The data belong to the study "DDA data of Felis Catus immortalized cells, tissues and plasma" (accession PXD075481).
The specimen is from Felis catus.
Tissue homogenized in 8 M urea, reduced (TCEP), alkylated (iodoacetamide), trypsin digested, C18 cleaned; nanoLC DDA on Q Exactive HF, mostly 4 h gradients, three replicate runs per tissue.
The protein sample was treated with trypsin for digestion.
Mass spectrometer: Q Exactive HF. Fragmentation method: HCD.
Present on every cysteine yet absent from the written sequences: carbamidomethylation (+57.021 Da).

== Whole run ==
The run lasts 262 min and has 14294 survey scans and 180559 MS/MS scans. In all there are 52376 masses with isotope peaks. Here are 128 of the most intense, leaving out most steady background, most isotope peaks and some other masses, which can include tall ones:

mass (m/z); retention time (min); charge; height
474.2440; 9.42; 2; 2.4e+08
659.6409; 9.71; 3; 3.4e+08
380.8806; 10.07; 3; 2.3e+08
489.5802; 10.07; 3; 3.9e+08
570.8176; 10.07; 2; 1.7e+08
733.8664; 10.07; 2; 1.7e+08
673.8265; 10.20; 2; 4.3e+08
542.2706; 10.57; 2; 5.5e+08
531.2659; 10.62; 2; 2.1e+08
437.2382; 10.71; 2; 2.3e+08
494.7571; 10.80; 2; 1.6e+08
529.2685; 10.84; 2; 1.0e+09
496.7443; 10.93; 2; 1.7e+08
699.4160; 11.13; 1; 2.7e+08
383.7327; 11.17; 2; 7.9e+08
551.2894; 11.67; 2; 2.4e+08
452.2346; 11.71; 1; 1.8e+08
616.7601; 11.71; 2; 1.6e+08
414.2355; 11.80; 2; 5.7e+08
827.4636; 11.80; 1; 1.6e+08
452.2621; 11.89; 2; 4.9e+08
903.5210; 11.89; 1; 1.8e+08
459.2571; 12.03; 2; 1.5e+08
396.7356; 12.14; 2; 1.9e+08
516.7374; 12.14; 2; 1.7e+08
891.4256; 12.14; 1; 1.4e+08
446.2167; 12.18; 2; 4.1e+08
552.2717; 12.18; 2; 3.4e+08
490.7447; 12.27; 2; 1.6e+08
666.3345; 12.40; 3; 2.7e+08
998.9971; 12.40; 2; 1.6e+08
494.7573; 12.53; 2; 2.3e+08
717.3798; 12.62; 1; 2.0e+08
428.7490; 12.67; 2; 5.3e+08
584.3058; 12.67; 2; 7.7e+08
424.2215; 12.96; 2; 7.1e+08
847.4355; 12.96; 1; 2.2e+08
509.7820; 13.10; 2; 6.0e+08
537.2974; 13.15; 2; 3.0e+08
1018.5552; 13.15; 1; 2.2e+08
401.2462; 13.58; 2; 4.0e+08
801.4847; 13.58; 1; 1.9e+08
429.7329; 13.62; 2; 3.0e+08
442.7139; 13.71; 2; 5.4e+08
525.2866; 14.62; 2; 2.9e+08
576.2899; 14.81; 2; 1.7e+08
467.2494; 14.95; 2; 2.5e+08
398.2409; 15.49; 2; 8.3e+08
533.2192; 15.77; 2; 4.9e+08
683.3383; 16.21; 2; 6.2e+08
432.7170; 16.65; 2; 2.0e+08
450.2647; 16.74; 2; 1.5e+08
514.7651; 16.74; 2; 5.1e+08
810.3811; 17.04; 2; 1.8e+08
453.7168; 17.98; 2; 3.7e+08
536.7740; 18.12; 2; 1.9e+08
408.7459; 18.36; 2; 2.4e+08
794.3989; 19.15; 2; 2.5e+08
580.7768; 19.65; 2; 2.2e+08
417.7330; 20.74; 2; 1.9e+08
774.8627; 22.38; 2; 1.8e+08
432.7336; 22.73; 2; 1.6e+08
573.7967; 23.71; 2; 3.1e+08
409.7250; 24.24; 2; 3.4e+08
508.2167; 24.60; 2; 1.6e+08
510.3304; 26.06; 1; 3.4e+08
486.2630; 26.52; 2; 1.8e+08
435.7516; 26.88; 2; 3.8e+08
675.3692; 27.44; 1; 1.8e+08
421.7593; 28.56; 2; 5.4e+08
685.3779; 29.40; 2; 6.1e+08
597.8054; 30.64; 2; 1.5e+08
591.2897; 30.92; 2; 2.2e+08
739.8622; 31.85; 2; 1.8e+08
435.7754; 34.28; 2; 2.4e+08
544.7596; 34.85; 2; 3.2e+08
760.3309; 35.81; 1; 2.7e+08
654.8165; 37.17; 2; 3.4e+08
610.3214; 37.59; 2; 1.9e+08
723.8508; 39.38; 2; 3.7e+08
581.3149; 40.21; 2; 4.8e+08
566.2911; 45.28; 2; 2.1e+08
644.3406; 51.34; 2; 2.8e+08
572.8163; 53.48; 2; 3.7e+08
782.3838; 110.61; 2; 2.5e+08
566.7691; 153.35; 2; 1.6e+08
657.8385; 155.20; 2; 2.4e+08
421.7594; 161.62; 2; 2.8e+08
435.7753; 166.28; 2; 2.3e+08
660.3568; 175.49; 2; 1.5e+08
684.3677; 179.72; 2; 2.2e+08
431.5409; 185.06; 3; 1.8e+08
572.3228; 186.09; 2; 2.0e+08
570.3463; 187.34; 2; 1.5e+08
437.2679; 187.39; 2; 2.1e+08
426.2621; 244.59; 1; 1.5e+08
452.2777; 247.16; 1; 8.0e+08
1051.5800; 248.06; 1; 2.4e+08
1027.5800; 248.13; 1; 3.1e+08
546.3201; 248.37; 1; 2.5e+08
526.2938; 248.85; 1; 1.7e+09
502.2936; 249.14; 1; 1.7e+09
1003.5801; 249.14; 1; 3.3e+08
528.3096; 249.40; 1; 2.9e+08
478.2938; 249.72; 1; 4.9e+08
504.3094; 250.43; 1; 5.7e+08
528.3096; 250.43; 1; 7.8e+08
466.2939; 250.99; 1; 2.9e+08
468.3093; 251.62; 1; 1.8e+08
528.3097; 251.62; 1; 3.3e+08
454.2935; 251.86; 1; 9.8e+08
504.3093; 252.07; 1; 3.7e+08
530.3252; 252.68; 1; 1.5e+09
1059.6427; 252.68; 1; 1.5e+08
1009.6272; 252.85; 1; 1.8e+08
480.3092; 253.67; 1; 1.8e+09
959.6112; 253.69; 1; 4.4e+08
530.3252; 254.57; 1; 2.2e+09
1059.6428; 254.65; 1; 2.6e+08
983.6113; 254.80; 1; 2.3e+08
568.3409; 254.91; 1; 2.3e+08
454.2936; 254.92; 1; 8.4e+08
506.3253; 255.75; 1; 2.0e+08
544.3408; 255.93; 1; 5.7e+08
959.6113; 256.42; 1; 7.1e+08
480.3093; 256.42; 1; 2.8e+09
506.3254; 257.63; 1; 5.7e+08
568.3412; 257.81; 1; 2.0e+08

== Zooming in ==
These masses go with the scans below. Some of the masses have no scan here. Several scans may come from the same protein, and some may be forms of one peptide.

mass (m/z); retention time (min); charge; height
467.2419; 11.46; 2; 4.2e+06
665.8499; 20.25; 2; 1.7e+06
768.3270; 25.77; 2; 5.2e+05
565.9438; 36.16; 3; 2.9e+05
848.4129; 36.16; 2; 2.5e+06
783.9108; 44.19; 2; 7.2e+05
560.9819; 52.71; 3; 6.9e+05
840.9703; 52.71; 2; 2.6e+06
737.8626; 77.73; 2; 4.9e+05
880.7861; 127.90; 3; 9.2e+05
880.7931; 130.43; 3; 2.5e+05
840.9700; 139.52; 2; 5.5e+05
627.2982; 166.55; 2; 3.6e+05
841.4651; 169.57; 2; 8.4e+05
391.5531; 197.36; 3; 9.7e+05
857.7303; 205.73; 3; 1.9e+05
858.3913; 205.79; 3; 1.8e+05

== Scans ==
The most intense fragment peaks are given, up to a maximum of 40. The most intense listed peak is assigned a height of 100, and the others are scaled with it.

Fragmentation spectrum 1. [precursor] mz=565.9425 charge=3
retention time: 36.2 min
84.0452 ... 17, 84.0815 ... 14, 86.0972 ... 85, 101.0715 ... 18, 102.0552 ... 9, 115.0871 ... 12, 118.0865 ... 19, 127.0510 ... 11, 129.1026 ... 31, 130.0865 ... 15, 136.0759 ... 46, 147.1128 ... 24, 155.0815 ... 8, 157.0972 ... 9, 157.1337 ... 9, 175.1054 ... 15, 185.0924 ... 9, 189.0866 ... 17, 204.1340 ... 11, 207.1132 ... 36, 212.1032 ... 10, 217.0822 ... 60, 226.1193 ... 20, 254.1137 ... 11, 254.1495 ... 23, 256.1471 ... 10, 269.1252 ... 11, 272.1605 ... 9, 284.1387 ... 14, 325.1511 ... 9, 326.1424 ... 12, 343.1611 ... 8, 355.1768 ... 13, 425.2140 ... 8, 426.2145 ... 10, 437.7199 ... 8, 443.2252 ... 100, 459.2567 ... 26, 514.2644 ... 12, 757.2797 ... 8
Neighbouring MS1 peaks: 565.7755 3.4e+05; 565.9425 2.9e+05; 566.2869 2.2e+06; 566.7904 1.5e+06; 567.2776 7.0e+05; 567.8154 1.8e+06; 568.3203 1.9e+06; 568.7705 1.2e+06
Marked peaks: 84.0452 is Imm-Q-NH3, 84.0815 is Imm-K-NH3, 101.0715 is Imm-Q, 127.0510 is b2-H2O, 129.1026 is y1-H2O, 130.0865 is y1-NH3, 147.1128 is y1, 204.1340 is y2, 459.2567 is y5
Shortlist:
1. GSDPWAAPQQQAPSAGK (about even, 60%)
2. none of these (about even, 40%)

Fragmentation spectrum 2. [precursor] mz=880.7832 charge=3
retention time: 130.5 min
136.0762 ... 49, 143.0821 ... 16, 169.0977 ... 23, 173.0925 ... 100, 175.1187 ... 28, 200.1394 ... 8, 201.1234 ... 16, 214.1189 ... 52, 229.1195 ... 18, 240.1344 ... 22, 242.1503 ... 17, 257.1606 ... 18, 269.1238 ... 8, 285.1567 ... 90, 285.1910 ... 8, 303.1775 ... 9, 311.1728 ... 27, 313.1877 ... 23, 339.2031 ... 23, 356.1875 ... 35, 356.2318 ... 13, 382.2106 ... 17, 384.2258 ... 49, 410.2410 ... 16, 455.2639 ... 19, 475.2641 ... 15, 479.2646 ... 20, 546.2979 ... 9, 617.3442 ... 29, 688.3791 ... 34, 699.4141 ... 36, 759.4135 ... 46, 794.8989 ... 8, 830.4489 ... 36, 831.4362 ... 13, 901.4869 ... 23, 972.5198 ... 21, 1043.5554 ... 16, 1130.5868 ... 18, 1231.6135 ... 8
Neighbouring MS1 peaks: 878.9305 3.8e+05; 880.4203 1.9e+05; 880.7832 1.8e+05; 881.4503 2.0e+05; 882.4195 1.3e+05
Marked peaks: 143.0821 is b2, 169.0977 is int. AP, 173.0925 is int. AT, 175.1187 is y1, 214.1189 is b3, 240.1344 is int. APA, 242.1503 is int. AAV, 257.1606 is a4, 285.1567 is b4, 303.1775 is y3, 311.1728 is int. APAA, 313.1877 is int. AAAV, 339.2031 is int. AVAP, 356.2318 is a5, 382.2106 is int. PAAAA, 384.2258 is b5, 455.2639 is b6, 475.2641 is y5, 479.2646 is int. PAPAAA, 546.2979 is y6, 617.3442 is y7, 688.3791 is y8, 759.4135 is y9, 830.4489 is y10, 901.4869 is y11, 972.5198 is y12, 1043.5554 is y13, 1130.5868 is y14
Shortlist:
1. AAAAVAPAPAAAASSSSSASAAAAAAAATAGAR (almost certain, 99%)

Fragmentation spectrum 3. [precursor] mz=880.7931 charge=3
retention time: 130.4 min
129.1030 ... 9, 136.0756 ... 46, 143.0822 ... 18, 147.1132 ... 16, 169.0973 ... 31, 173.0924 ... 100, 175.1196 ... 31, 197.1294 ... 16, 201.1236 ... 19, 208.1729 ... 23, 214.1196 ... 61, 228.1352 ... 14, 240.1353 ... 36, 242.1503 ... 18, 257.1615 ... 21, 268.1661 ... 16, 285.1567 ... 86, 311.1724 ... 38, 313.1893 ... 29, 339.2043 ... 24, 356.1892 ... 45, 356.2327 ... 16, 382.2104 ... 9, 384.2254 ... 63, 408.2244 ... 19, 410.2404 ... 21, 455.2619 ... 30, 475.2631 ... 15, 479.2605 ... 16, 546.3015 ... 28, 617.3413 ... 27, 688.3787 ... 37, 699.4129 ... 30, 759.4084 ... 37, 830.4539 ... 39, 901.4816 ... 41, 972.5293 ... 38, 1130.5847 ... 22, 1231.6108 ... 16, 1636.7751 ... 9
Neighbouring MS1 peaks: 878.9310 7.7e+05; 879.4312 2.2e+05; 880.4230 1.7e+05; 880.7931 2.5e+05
The same precursor as scan 2 and at about the same time. The peaks in common include scan 2's y6, y7, y8, y9, y10, y11, y12 and y14.
Marked peaks: 143.0822 is b2, 169.0973 is int. AP, 173.0924 is int. AT, 175.1196 is y1, 214.1196 is b3, 240.1353 is int. APA, 242.1503 is int. AAV, 257.1615 is a4, 268.1661 is int. VAP, 285.1567 is b4, 311.1724 is int. APAA, 313.1893 is int. AAAV, 339.2043 is int. AVAP, 356.2327 is a5, 382.2104 is int. PAAAA, 384.2254 is b5, 408.2244 is int. PAPAA, 455.2619 is b6, 475.2631 is y5, 479.2605 is int. PAPAAA, 546.3015 is y6, 617.3413 is y7, 688.3787 is y8, 759.4084 is y9, 830.4539 is y10, 901.4816 is y11, 972.5293 is y12, 1130.5847 is y14, 1636.7751 is y20
Shortlist:
1. AAAAVAPAPAAAASSSSSASAAAAAAAATAGAR (almost certain, 99%)

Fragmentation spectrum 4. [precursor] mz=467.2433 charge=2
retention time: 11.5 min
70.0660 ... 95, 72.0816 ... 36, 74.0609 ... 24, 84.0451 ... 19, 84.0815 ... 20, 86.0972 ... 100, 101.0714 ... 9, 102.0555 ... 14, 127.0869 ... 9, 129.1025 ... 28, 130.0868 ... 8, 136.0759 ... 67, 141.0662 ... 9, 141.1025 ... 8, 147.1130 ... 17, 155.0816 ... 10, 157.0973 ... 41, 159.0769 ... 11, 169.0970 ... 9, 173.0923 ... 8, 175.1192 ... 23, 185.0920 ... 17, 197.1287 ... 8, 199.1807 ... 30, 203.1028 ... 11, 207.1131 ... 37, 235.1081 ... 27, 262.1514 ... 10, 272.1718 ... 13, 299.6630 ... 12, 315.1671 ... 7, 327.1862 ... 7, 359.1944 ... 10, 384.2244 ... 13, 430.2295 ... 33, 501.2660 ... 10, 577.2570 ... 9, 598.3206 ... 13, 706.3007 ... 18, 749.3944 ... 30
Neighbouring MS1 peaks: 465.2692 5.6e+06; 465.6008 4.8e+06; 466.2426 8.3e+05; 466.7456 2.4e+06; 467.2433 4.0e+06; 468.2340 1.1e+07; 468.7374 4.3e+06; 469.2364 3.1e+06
Marked peaks: 70.0660 is Imm-P, 84.0451 is Imm-E-H2O, 102.0555 is Imm-E, 157.0973 is a2, 175.1192 is y1, 185.0920 is b2, 272.1718 is y2, 749.3944 is y7
Shortlist:
1. SPPGPPEPR (highly likely, 90%)

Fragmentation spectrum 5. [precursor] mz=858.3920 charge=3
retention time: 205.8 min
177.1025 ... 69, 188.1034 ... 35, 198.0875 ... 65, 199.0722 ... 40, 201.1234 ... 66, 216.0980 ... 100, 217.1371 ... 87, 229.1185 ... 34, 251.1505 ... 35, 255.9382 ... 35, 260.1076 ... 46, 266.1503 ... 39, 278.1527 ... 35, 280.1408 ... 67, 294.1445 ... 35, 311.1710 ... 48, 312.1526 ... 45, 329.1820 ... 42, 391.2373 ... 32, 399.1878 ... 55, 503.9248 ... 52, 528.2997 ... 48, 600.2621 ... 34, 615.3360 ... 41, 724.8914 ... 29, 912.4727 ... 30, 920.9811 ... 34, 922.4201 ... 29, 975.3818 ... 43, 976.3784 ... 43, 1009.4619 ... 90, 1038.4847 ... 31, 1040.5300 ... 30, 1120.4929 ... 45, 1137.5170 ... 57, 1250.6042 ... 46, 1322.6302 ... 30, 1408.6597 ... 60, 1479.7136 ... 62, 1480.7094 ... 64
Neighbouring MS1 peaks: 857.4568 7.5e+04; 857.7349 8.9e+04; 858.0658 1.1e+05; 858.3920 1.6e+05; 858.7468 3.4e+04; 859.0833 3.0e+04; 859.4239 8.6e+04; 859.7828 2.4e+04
Marked peaks: 188.1034 is a2, 198.0875 is b2-H2O, 199.0722 is b2-NH3, 201.1234 is int. SL, 216.0980 is b2, 251.1505 is int. HL, 260.1076 is int. CV, 278.1527 is y2, 311.1710 is b3-H2O, 312.1526 is b3-NH3, 329.1820 is b3, 391.2373 is y3, 399.1878 is b4-NH3, 528.2997 is y4, 600.2621 is b6-H2O, 615.3360 is y5, 922.4201 is y7, 975.3818 is b9-H2O, 976.3784 is b9-NH3, 1009.4619 is y8, 1120.4929 is y9-NH3, 1137.5170 is y9, 1250.6042 is y10, 1408.6597 is y12, 1479.7136 is y13, 1480.7094 is y13 iso1
Shortlist:
1. QSLSSDSQCVASALQSCFSHLMK picked at isotope +2 (highly likely, 95%)
2. QSLSSDSQ[Deamidated]CVASALQSCFSHLMK picked at isotope +1 (less likely, 5%)
Either deamidation, or the instrument picked a heavier isotope.

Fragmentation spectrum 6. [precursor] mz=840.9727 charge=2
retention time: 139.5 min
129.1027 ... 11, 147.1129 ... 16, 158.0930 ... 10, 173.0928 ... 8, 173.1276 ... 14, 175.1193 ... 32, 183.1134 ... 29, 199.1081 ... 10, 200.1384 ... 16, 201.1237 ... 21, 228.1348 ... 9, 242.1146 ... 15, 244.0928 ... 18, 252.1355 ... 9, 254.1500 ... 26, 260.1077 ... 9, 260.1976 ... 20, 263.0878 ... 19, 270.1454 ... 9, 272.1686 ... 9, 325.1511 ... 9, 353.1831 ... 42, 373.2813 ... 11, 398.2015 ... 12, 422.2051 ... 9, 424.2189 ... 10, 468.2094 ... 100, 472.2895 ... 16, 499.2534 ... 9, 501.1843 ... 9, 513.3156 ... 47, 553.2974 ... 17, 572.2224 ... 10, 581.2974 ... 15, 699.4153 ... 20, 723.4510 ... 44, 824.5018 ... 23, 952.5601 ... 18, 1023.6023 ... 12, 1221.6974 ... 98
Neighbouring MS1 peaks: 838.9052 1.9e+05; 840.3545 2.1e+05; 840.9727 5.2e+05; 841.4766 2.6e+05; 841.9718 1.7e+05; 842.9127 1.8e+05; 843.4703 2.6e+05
Marked peaks: 158.0930 is y1-NH3, 173.0928 is int. TA, 173.1276 is a2, 175.1193 is y1, 183.1134 is b2-H2O, 199.1081 is int. TP, 201.1237 is b2, 252.1355 is int. PTA-H2O, 254.1500 is b3-H2O, 270.1454 is int. PTA, 398.2015 is int. PTAQ, 499.2534 is int. PTAQT, 513.3156 is y4, 723.4510 is y6, 824.5018 is y7, 952.5601 is y8, 1023.6023 is y9, 1221.6974 is y11
Shortlist:
1. VTASTPTAQTPIPLQR (almost certain, 99%)

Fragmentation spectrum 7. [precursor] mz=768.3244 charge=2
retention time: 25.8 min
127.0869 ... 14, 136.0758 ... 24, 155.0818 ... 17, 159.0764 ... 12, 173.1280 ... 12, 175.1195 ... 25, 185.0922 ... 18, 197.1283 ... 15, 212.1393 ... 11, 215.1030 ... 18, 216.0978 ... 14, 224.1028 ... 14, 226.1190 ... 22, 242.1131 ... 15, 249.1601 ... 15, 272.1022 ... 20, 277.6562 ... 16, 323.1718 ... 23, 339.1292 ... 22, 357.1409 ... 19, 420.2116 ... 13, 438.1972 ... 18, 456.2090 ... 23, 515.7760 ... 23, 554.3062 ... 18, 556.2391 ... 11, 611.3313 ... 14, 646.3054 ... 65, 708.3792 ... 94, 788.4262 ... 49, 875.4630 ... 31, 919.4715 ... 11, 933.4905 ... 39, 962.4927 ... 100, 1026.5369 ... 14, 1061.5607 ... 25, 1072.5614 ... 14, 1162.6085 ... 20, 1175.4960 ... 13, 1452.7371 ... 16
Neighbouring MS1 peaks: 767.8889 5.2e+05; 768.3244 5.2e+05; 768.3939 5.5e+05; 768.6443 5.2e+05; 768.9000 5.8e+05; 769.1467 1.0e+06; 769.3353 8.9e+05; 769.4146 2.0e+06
Marked peaks: 159.0764 is b2, 272.1022 is b3-H2O, 420.2116 is y4, 646.3054 is y6, 1175.4960 is y11
Shortlist:
1. ASMADGDLEPEEGSK (highly likely, 90%)

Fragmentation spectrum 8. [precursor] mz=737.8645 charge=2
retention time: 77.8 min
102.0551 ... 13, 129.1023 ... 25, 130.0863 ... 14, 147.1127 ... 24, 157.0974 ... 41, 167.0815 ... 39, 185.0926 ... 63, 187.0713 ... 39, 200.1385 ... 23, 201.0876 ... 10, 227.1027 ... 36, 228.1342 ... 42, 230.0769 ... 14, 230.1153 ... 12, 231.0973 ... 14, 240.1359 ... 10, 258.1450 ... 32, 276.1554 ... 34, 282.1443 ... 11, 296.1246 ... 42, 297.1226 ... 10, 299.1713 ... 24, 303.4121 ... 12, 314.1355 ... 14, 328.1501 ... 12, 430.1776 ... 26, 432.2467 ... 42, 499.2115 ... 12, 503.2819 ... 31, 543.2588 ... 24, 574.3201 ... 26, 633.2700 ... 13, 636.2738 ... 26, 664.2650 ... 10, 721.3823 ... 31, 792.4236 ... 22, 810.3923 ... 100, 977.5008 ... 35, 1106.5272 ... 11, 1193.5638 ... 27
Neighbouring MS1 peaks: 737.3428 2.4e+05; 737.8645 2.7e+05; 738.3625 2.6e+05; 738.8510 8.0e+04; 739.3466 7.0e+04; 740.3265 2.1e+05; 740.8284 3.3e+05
Marked peaks: 102.0551 is Imm-E, 129.1023 is y1-H2O, 130.0863 is y1-NH3, 147.1127 is y1, 157.0974 is a2, 167.0815 is b2-H2O, 185.0926 is b2, 187.0713 is int. EG, 228.1342 is int. AGV, 258.1450 is y2-H2O, 276.1554 is y2, 282.1443 is b3, 296.1246 is int. PSE-H2O, 299.1713 is int. AAGV, 314.1355 is int. PSE, 432.2467 is y4, 499.2115 is int. PSEGQ, 503.2819 is y5, 574.3201 is y6, 721.3823 is y7, 792.4236 is y8, 977.5008 is y10, 1106.5272 is y11, 1193.5638 is y12
Shortlist:
1. [Acetyl]-AAPSEGQAFAAGVEK (almost certain, 99%)

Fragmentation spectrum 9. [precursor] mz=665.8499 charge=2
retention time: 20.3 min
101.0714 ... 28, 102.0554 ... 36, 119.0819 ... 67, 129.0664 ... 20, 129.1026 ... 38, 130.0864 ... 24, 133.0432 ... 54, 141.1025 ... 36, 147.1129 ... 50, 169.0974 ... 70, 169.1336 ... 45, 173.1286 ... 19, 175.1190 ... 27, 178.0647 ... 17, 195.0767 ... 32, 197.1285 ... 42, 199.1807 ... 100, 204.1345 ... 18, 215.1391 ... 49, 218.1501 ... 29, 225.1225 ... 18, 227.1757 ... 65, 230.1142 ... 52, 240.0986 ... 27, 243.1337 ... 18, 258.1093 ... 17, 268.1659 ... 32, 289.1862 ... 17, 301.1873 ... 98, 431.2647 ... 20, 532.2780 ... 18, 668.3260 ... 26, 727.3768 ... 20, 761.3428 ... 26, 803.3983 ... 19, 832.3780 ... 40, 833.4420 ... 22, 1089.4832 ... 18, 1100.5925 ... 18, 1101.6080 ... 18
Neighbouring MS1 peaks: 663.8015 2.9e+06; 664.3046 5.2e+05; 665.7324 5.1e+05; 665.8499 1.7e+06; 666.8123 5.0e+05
Marked peaks: 101.0714 is Imm-Q, 102.0554 is Imm-E, 129.1026 is y1-H2O, 130.0864 is y1-NH3, 147.1129 is y1, 199.1807 is a2, 218.1501 is y2, 227.1757 is b2, 258.1093 is int. DAA, 289.1862 is y3, 431.2647 is y5, 803.3983 is y8
Shortlist:
1. LLATEQEDAAAAK (almost certain, 99%)

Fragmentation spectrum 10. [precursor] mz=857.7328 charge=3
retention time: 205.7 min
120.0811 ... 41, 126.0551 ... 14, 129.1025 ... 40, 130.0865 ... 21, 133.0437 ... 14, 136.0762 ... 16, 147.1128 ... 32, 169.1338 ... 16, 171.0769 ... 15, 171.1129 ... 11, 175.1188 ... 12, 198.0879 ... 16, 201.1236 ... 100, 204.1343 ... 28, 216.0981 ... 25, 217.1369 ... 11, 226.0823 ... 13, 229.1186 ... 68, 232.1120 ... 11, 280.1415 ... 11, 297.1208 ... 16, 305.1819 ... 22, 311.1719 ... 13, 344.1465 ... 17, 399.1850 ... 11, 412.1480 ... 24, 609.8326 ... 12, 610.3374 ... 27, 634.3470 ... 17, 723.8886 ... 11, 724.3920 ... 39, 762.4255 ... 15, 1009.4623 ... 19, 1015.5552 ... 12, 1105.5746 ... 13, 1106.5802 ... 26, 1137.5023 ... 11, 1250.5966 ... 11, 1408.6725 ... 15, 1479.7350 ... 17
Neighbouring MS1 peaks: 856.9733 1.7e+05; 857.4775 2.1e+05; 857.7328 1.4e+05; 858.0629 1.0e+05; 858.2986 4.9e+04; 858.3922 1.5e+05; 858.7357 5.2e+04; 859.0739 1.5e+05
Marked peaks: 120.0811 is Imm-F, 129.1025 is y1-H2O, 130.0865 is y1-NH3, 133.0437 is Imm-C(cam), 147.1128 is y1, 198.0879 is b2-H2O, 216.0981 is b2, 311.1719 is b3-H2O, 399.1850 is b4-NH3, 1009.4623 is y8, 1250.5966 is y10, 1408.6725 is y12
Shortlist:
1. QSLSSDSQCVASALQSCFSHLMK (highly likely, 90%)

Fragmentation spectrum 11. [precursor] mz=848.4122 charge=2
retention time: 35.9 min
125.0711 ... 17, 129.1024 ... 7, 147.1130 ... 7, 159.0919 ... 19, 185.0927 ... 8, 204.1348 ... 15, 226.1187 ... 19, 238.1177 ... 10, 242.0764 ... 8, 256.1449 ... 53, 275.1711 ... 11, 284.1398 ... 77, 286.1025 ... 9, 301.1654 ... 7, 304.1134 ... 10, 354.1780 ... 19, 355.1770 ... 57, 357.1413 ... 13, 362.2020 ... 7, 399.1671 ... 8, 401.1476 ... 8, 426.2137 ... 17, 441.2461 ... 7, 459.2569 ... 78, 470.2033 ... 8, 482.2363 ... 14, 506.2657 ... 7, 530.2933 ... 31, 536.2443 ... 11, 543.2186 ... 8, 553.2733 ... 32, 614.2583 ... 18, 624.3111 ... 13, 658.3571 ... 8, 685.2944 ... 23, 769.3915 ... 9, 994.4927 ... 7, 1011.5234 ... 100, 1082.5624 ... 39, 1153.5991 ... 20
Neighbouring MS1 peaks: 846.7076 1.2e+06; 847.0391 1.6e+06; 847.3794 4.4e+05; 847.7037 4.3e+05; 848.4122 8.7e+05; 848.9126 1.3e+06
Marked peaks: 129.1024 is y1-H2O, 147.1130 is y1, 159.0919 is Imm-W, 185.0927 is int. PS, 204.1348 is y2, 226.1187 is int. PQ, 242.0764 is b3-H2O, 256.1449 is int. PW-CO, 275.1711 is y3, 284.1398 is int. PW, 354.1780 is int. PQQ, 355.1770 is int. PWA, 357.1413 is b4, 362.2020 is y4, 399.1671 is int. DPW, 426.2137 is int. PWAA, 441.2461 is y5-H2O, 459.2569 is y5, 470.2033 is int. DPWA, 482.2363 is int. PQQQ, 506.2657 is y10^2, 530.2933 is y6, 543.2186 is b5, 553.2733 is int. PQQQA, 614.2583 is b6, 658.3571 is y7, 685.2944 is b7, 769.3915 is y8-NH3, 994.4927 is y10-NH3, 1011.5234 is y10, 1082.5624 is y11, 1153.5991 is y12
Shortlist:
1. GSDPWAAPQQQAPSAGK (almost certain, 99%)

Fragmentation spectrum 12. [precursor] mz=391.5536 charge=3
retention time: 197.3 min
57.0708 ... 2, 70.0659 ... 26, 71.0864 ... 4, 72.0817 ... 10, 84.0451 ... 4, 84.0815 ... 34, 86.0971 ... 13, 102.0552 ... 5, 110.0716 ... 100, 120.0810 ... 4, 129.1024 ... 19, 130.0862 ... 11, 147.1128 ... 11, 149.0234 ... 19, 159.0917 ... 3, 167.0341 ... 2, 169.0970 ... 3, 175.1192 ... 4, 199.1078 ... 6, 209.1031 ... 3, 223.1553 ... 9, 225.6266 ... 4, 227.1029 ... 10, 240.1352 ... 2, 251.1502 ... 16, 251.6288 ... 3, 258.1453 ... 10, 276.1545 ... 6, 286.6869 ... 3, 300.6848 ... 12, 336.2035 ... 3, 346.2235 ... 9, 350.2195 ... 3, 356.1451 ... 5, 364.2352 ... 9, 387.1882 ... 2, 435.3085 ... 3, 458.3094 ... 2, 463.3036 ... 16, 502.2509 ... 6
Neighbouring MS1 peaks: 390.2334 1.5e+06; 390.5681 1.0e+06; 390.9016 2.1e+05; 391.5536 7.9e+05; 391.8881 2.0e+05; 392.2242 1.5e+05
Marked peaks: 70.0659 is Imm-P, 72.0817 is Imm-V, 84.0451 is Imm-E-H2O, 84.0815 is Imm-K-NH3, 86.0971 is Imm-L/I, 102.0552 is Imm-E, 110.0716 is Imm-H, 129.1024 is y1-H2O, 130.0862 is y1-NH3, 147.1128 is y1, 169.0970 is int. AP, 199.1078 is int. PE-CO, 209.1031 is int. HA, 223.1553 is a2, 227.1029 is int. PE, 251.1502 is b2, 251.6288 is y4^2, 258.1453 is y2-H2O, 276.1545 is y2, 300.6848 is b5^2, 336.2035 is b6^2, 346.2235 is b3-H2O, 350.2195 is int. LVH, 356.1451 is int. PEE, 364.2352 is b3, 387.1882 is y3-H2O, 435.3085 is a4, 463.3036 is b4, 502.2509 is y4
Shortlist:
1. HLLVHAPEEK (almost certain, 99%)

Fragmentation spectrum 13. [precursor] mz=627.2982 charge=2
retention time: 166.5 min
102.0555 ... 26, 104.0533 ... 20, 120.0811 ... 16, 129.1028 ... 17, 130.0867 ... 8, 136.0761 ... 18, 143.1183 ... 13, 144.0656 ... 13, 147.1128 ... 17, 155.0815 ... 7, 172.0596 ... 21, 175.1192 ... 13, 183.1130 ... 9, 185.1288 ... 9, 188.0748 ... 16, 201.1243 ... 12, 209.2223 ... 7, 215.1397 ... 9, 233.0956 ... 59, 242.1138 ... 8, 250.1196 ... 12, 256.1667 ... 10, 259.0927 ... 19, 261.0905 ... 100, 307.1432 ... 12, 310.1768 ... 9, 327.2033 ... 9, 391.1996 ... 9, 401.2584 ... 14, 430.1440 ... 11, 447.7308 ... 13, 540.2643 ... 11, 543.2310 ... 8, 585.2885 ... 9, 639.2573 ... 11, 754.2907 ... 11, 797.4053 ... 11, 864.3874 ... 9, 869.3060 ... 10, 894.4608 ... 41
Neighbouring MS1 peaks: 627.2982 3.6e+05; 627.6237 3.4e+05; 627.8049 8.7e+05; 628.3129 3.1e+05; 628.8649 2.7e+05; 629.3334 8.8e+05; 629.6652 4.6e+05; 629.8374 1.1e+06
Marked peaks: 102.0555 is Imm-E, 104.0533 is Imm-M, 129.1028 is y1-H2O, 130.0867 is y1-NH3, 136.0761 is Imm-Y, 147.1128 is y1, 155.0815 is int. PG, 183.1130 is int. SI-H2O, 201.1243 is int. SI, 215.1397 is int. IT, 233.0956 is a2, 242.1138 is int. PGS, 261.0905 is b2, 310.1768 is y2, 447.7308 is y8^2, 540.2643 is y4, 585.2885 is int. PGSITE, 797.4053 is y7, 894.4608 is y8
Shortlist:
1. MEVPGSITEYK (highly likely, 90%)

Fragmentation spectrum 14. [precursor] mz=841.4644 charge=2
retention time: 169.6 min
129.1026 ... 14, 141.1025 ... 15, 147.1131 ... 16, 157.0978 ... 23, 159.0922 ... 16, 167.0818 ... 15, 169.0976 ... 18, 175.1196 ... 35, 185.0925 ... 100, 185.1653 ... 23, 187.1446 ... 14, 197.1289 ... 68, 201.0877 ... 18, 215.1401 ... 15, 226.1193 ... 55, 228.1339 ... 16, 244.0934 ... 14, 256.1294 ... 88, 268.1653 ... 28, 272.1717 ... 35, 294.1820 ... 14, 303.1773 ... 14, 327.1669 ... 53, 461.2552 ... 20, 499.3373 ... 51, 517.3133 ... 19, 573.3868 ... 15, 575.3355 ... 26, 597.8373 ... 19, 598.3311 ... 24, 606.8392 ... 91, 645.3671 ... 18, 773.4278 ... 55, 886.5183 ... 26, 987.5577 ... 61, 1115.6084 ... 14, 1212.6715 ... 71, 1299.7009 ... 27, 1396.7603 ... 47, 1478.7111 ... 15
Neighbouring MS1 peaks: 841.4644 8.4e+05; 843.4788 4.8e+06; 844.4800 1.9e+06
Marked peaks: 141.1025 is int. AP-CO, 157.0978 is int. PS-CO, 167.0818 is int. PS-H2O, 169.0976 is int. AP, 175.1196 is y1, 185.0925 is int. PS, 187.1446 is a2, 197.1289 is b2-H2O, 215.1401 is b2, 226.1193 is int. PQ, 256.1294 is int. APS, 268.1653 is b3-H2O, 303.1773 is y2, 327.1669 is int. PQT, 517.3133 is y4, 597.8373 is y10-H2O^2, 598.3311 is y10-NH3^2, 606.8392 is y10^2, 645.3671 is y5, 773.4278 is y6, 886.5183 is y7, 987.5577 is y8, 1115.6084 is y9, 1212.6715 is y10, 1299.7009 is y11, 1396.7603 is y12
Shortlist:
1. LTAPSPQTIQQTLQR (almost certain, 99%)

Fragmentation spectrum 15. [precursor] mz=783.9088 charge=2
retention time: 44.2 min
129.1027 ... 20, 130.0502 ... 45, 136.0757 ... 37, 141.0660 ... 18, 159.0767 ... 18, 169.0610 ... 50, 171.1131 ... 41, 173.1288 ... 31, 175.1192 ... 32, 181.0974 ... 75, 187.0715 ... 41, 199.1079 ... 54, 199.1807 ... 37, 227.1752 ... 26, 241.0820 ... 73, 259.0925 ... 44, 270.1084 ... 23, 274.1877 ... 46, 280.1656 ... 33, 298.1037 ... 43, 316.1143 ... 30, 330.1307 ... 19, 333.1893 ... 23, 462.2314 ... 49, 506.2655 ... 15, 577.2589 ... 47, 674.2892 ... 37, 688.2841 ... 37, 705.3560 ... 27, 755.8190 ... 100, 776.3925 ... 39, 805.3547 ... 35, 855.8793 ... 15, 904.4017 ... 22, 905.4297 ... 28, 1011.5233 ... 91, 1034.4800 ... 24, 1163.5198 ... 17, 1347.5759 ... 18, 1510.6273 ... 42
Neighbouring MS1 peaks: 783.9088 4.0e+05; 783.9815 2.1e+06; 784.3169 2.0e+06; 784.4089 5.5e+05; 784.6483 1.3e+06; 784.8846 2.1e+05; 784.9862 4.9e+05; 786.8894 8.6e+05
Marked peaks: 175.1192 is y1, 199.1807 is a2, 227.1752 is b2, 274.1877 is y2, 506.2655 is y10^2, 1011.5233 is y10
Shortlist:
1. IIEEAPGPGINSDVR (highly likely, 90%)

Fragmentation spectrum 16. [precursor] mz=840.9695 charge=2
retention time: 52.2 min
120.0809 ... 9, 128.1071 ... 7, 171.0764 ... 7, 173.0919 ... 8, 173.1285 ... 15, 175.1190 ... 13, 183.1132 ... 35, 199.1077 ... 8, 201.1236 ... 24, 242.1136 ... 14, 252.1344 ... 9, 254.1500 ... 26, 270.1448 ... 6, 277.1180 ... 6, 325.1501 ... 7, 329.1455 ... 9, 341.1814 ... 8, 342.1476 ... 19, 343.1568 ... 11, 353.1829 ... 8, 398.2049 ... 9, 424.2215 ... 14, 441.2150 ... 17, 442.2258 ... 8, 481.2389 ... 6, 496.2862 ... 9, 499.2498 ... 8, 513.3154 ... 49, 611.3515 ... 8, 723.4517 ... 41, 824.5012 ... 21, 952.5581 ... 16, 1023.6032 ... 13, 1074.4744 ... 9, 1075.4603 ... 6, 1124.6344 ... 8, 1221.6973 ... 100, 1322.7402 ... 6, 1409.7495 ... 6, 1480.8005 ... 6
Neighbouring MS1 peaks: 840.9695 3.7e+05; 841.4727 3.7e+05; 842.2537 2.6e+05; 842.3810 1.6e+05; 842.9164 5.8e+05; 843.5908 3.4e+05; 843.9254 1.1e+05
The same precursor as scan 6, but 87 min earlier. Shared peaks include that scan's b2, y1, y4, y6, y7, y8, y9 and y11.
Marked peaks: 173.0919 is int. TA, 173.1285 is a2, 175.1190 is y1, 183.1132 is b2-H2O, 199.1077 is int. TP, 201.1236 is b2, 252.1344 is int. PTA-H2O, 254.1500 is b3-H2O, 270.1448 is int. PTA, 341.1814 is b4-H2O, 398.2049 is int. PTAQ, 442.2258 is b5-H2O, 496.2862 is y4-NH3, 499.2498 is int. PTAQT, 513.3154 is y4, 611.3515 is y11^2, 723.4517 is y6, 824.5012 is y7, 952.5581 is y8, 1023.6032 is y9, 1124.6344 is y10, 1221.6973 is y11, 1322.7402 is y12, 1480.8005 is y14
Shortlist:
1. VTASTPTAQTPIPLQR (almost certain, 99%)

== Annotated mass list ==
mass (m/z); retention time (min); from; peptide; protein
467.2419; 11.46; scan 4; SPPGPPEPR; GUCY1A2
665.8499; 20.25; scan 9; LLATEQEDAAAAK; RRBP1
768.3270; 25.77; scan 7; ASMADGDLEPEEGSK; TTBK1
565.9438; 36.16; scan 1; GSDPWAAPQQQAPSAGK (uncertain); EPN2, if the peptide is right
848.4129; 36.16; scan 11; GSDPWAAPQQQAPSAGK; EPN2
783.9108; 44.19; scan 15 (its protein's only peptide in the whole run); IIEEAPGPGINSDVR; MCCC1 (rests on one peptide)
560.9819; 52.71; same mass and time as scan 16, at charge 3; VTASTPTAQTPIPLQR; MPI
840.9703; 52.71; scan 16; VTASTPTAQTPIPLQR; MPI
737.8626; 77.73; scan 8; [Acetyl]-AAPSEGQAFAAGVEK; ZC3HC1
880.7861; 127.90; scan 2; AAAAVAPAPAAAASSSSSASAAAAAAAATAGAR; GUCY1A2
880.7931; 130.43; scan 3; AAAAVAPAPAAAASSSSSASAAAAAAAATAGAR; GUCY1A2
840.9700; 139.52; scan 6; VTASTPTAQTPIPLQR; MPI
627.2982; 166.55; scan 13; MEVPGSITEYK; MPI
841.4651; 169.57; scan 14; LTAPSPQTIQQTLQR; GUCY1A2
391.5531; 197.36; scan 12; HLLVHAPEEK; ACLY
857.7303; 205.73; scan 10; QSLSSDSQCVASALQSCFSHLMK; MPI
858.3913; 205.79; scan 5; QSLSSDSQCVASALQSCFSHLMK picked at isotope +2; MPI

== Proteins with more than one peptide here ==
- Scans 2, 3, 4 and 14: 3 peptides of guanylate cyclase (GUCY1A2, A0ABI7XTN8). These scans cover residues 41-82 and 102-116 of its 846 residues.
- Scans 5, 6, 10, 13 and 16: 3 peptides of Mannose-6-phosphate isomerase (MPI, A0ABI8A0S1). These scans cover residues 181-203, 348-358 and 375-390 of its 421 residues.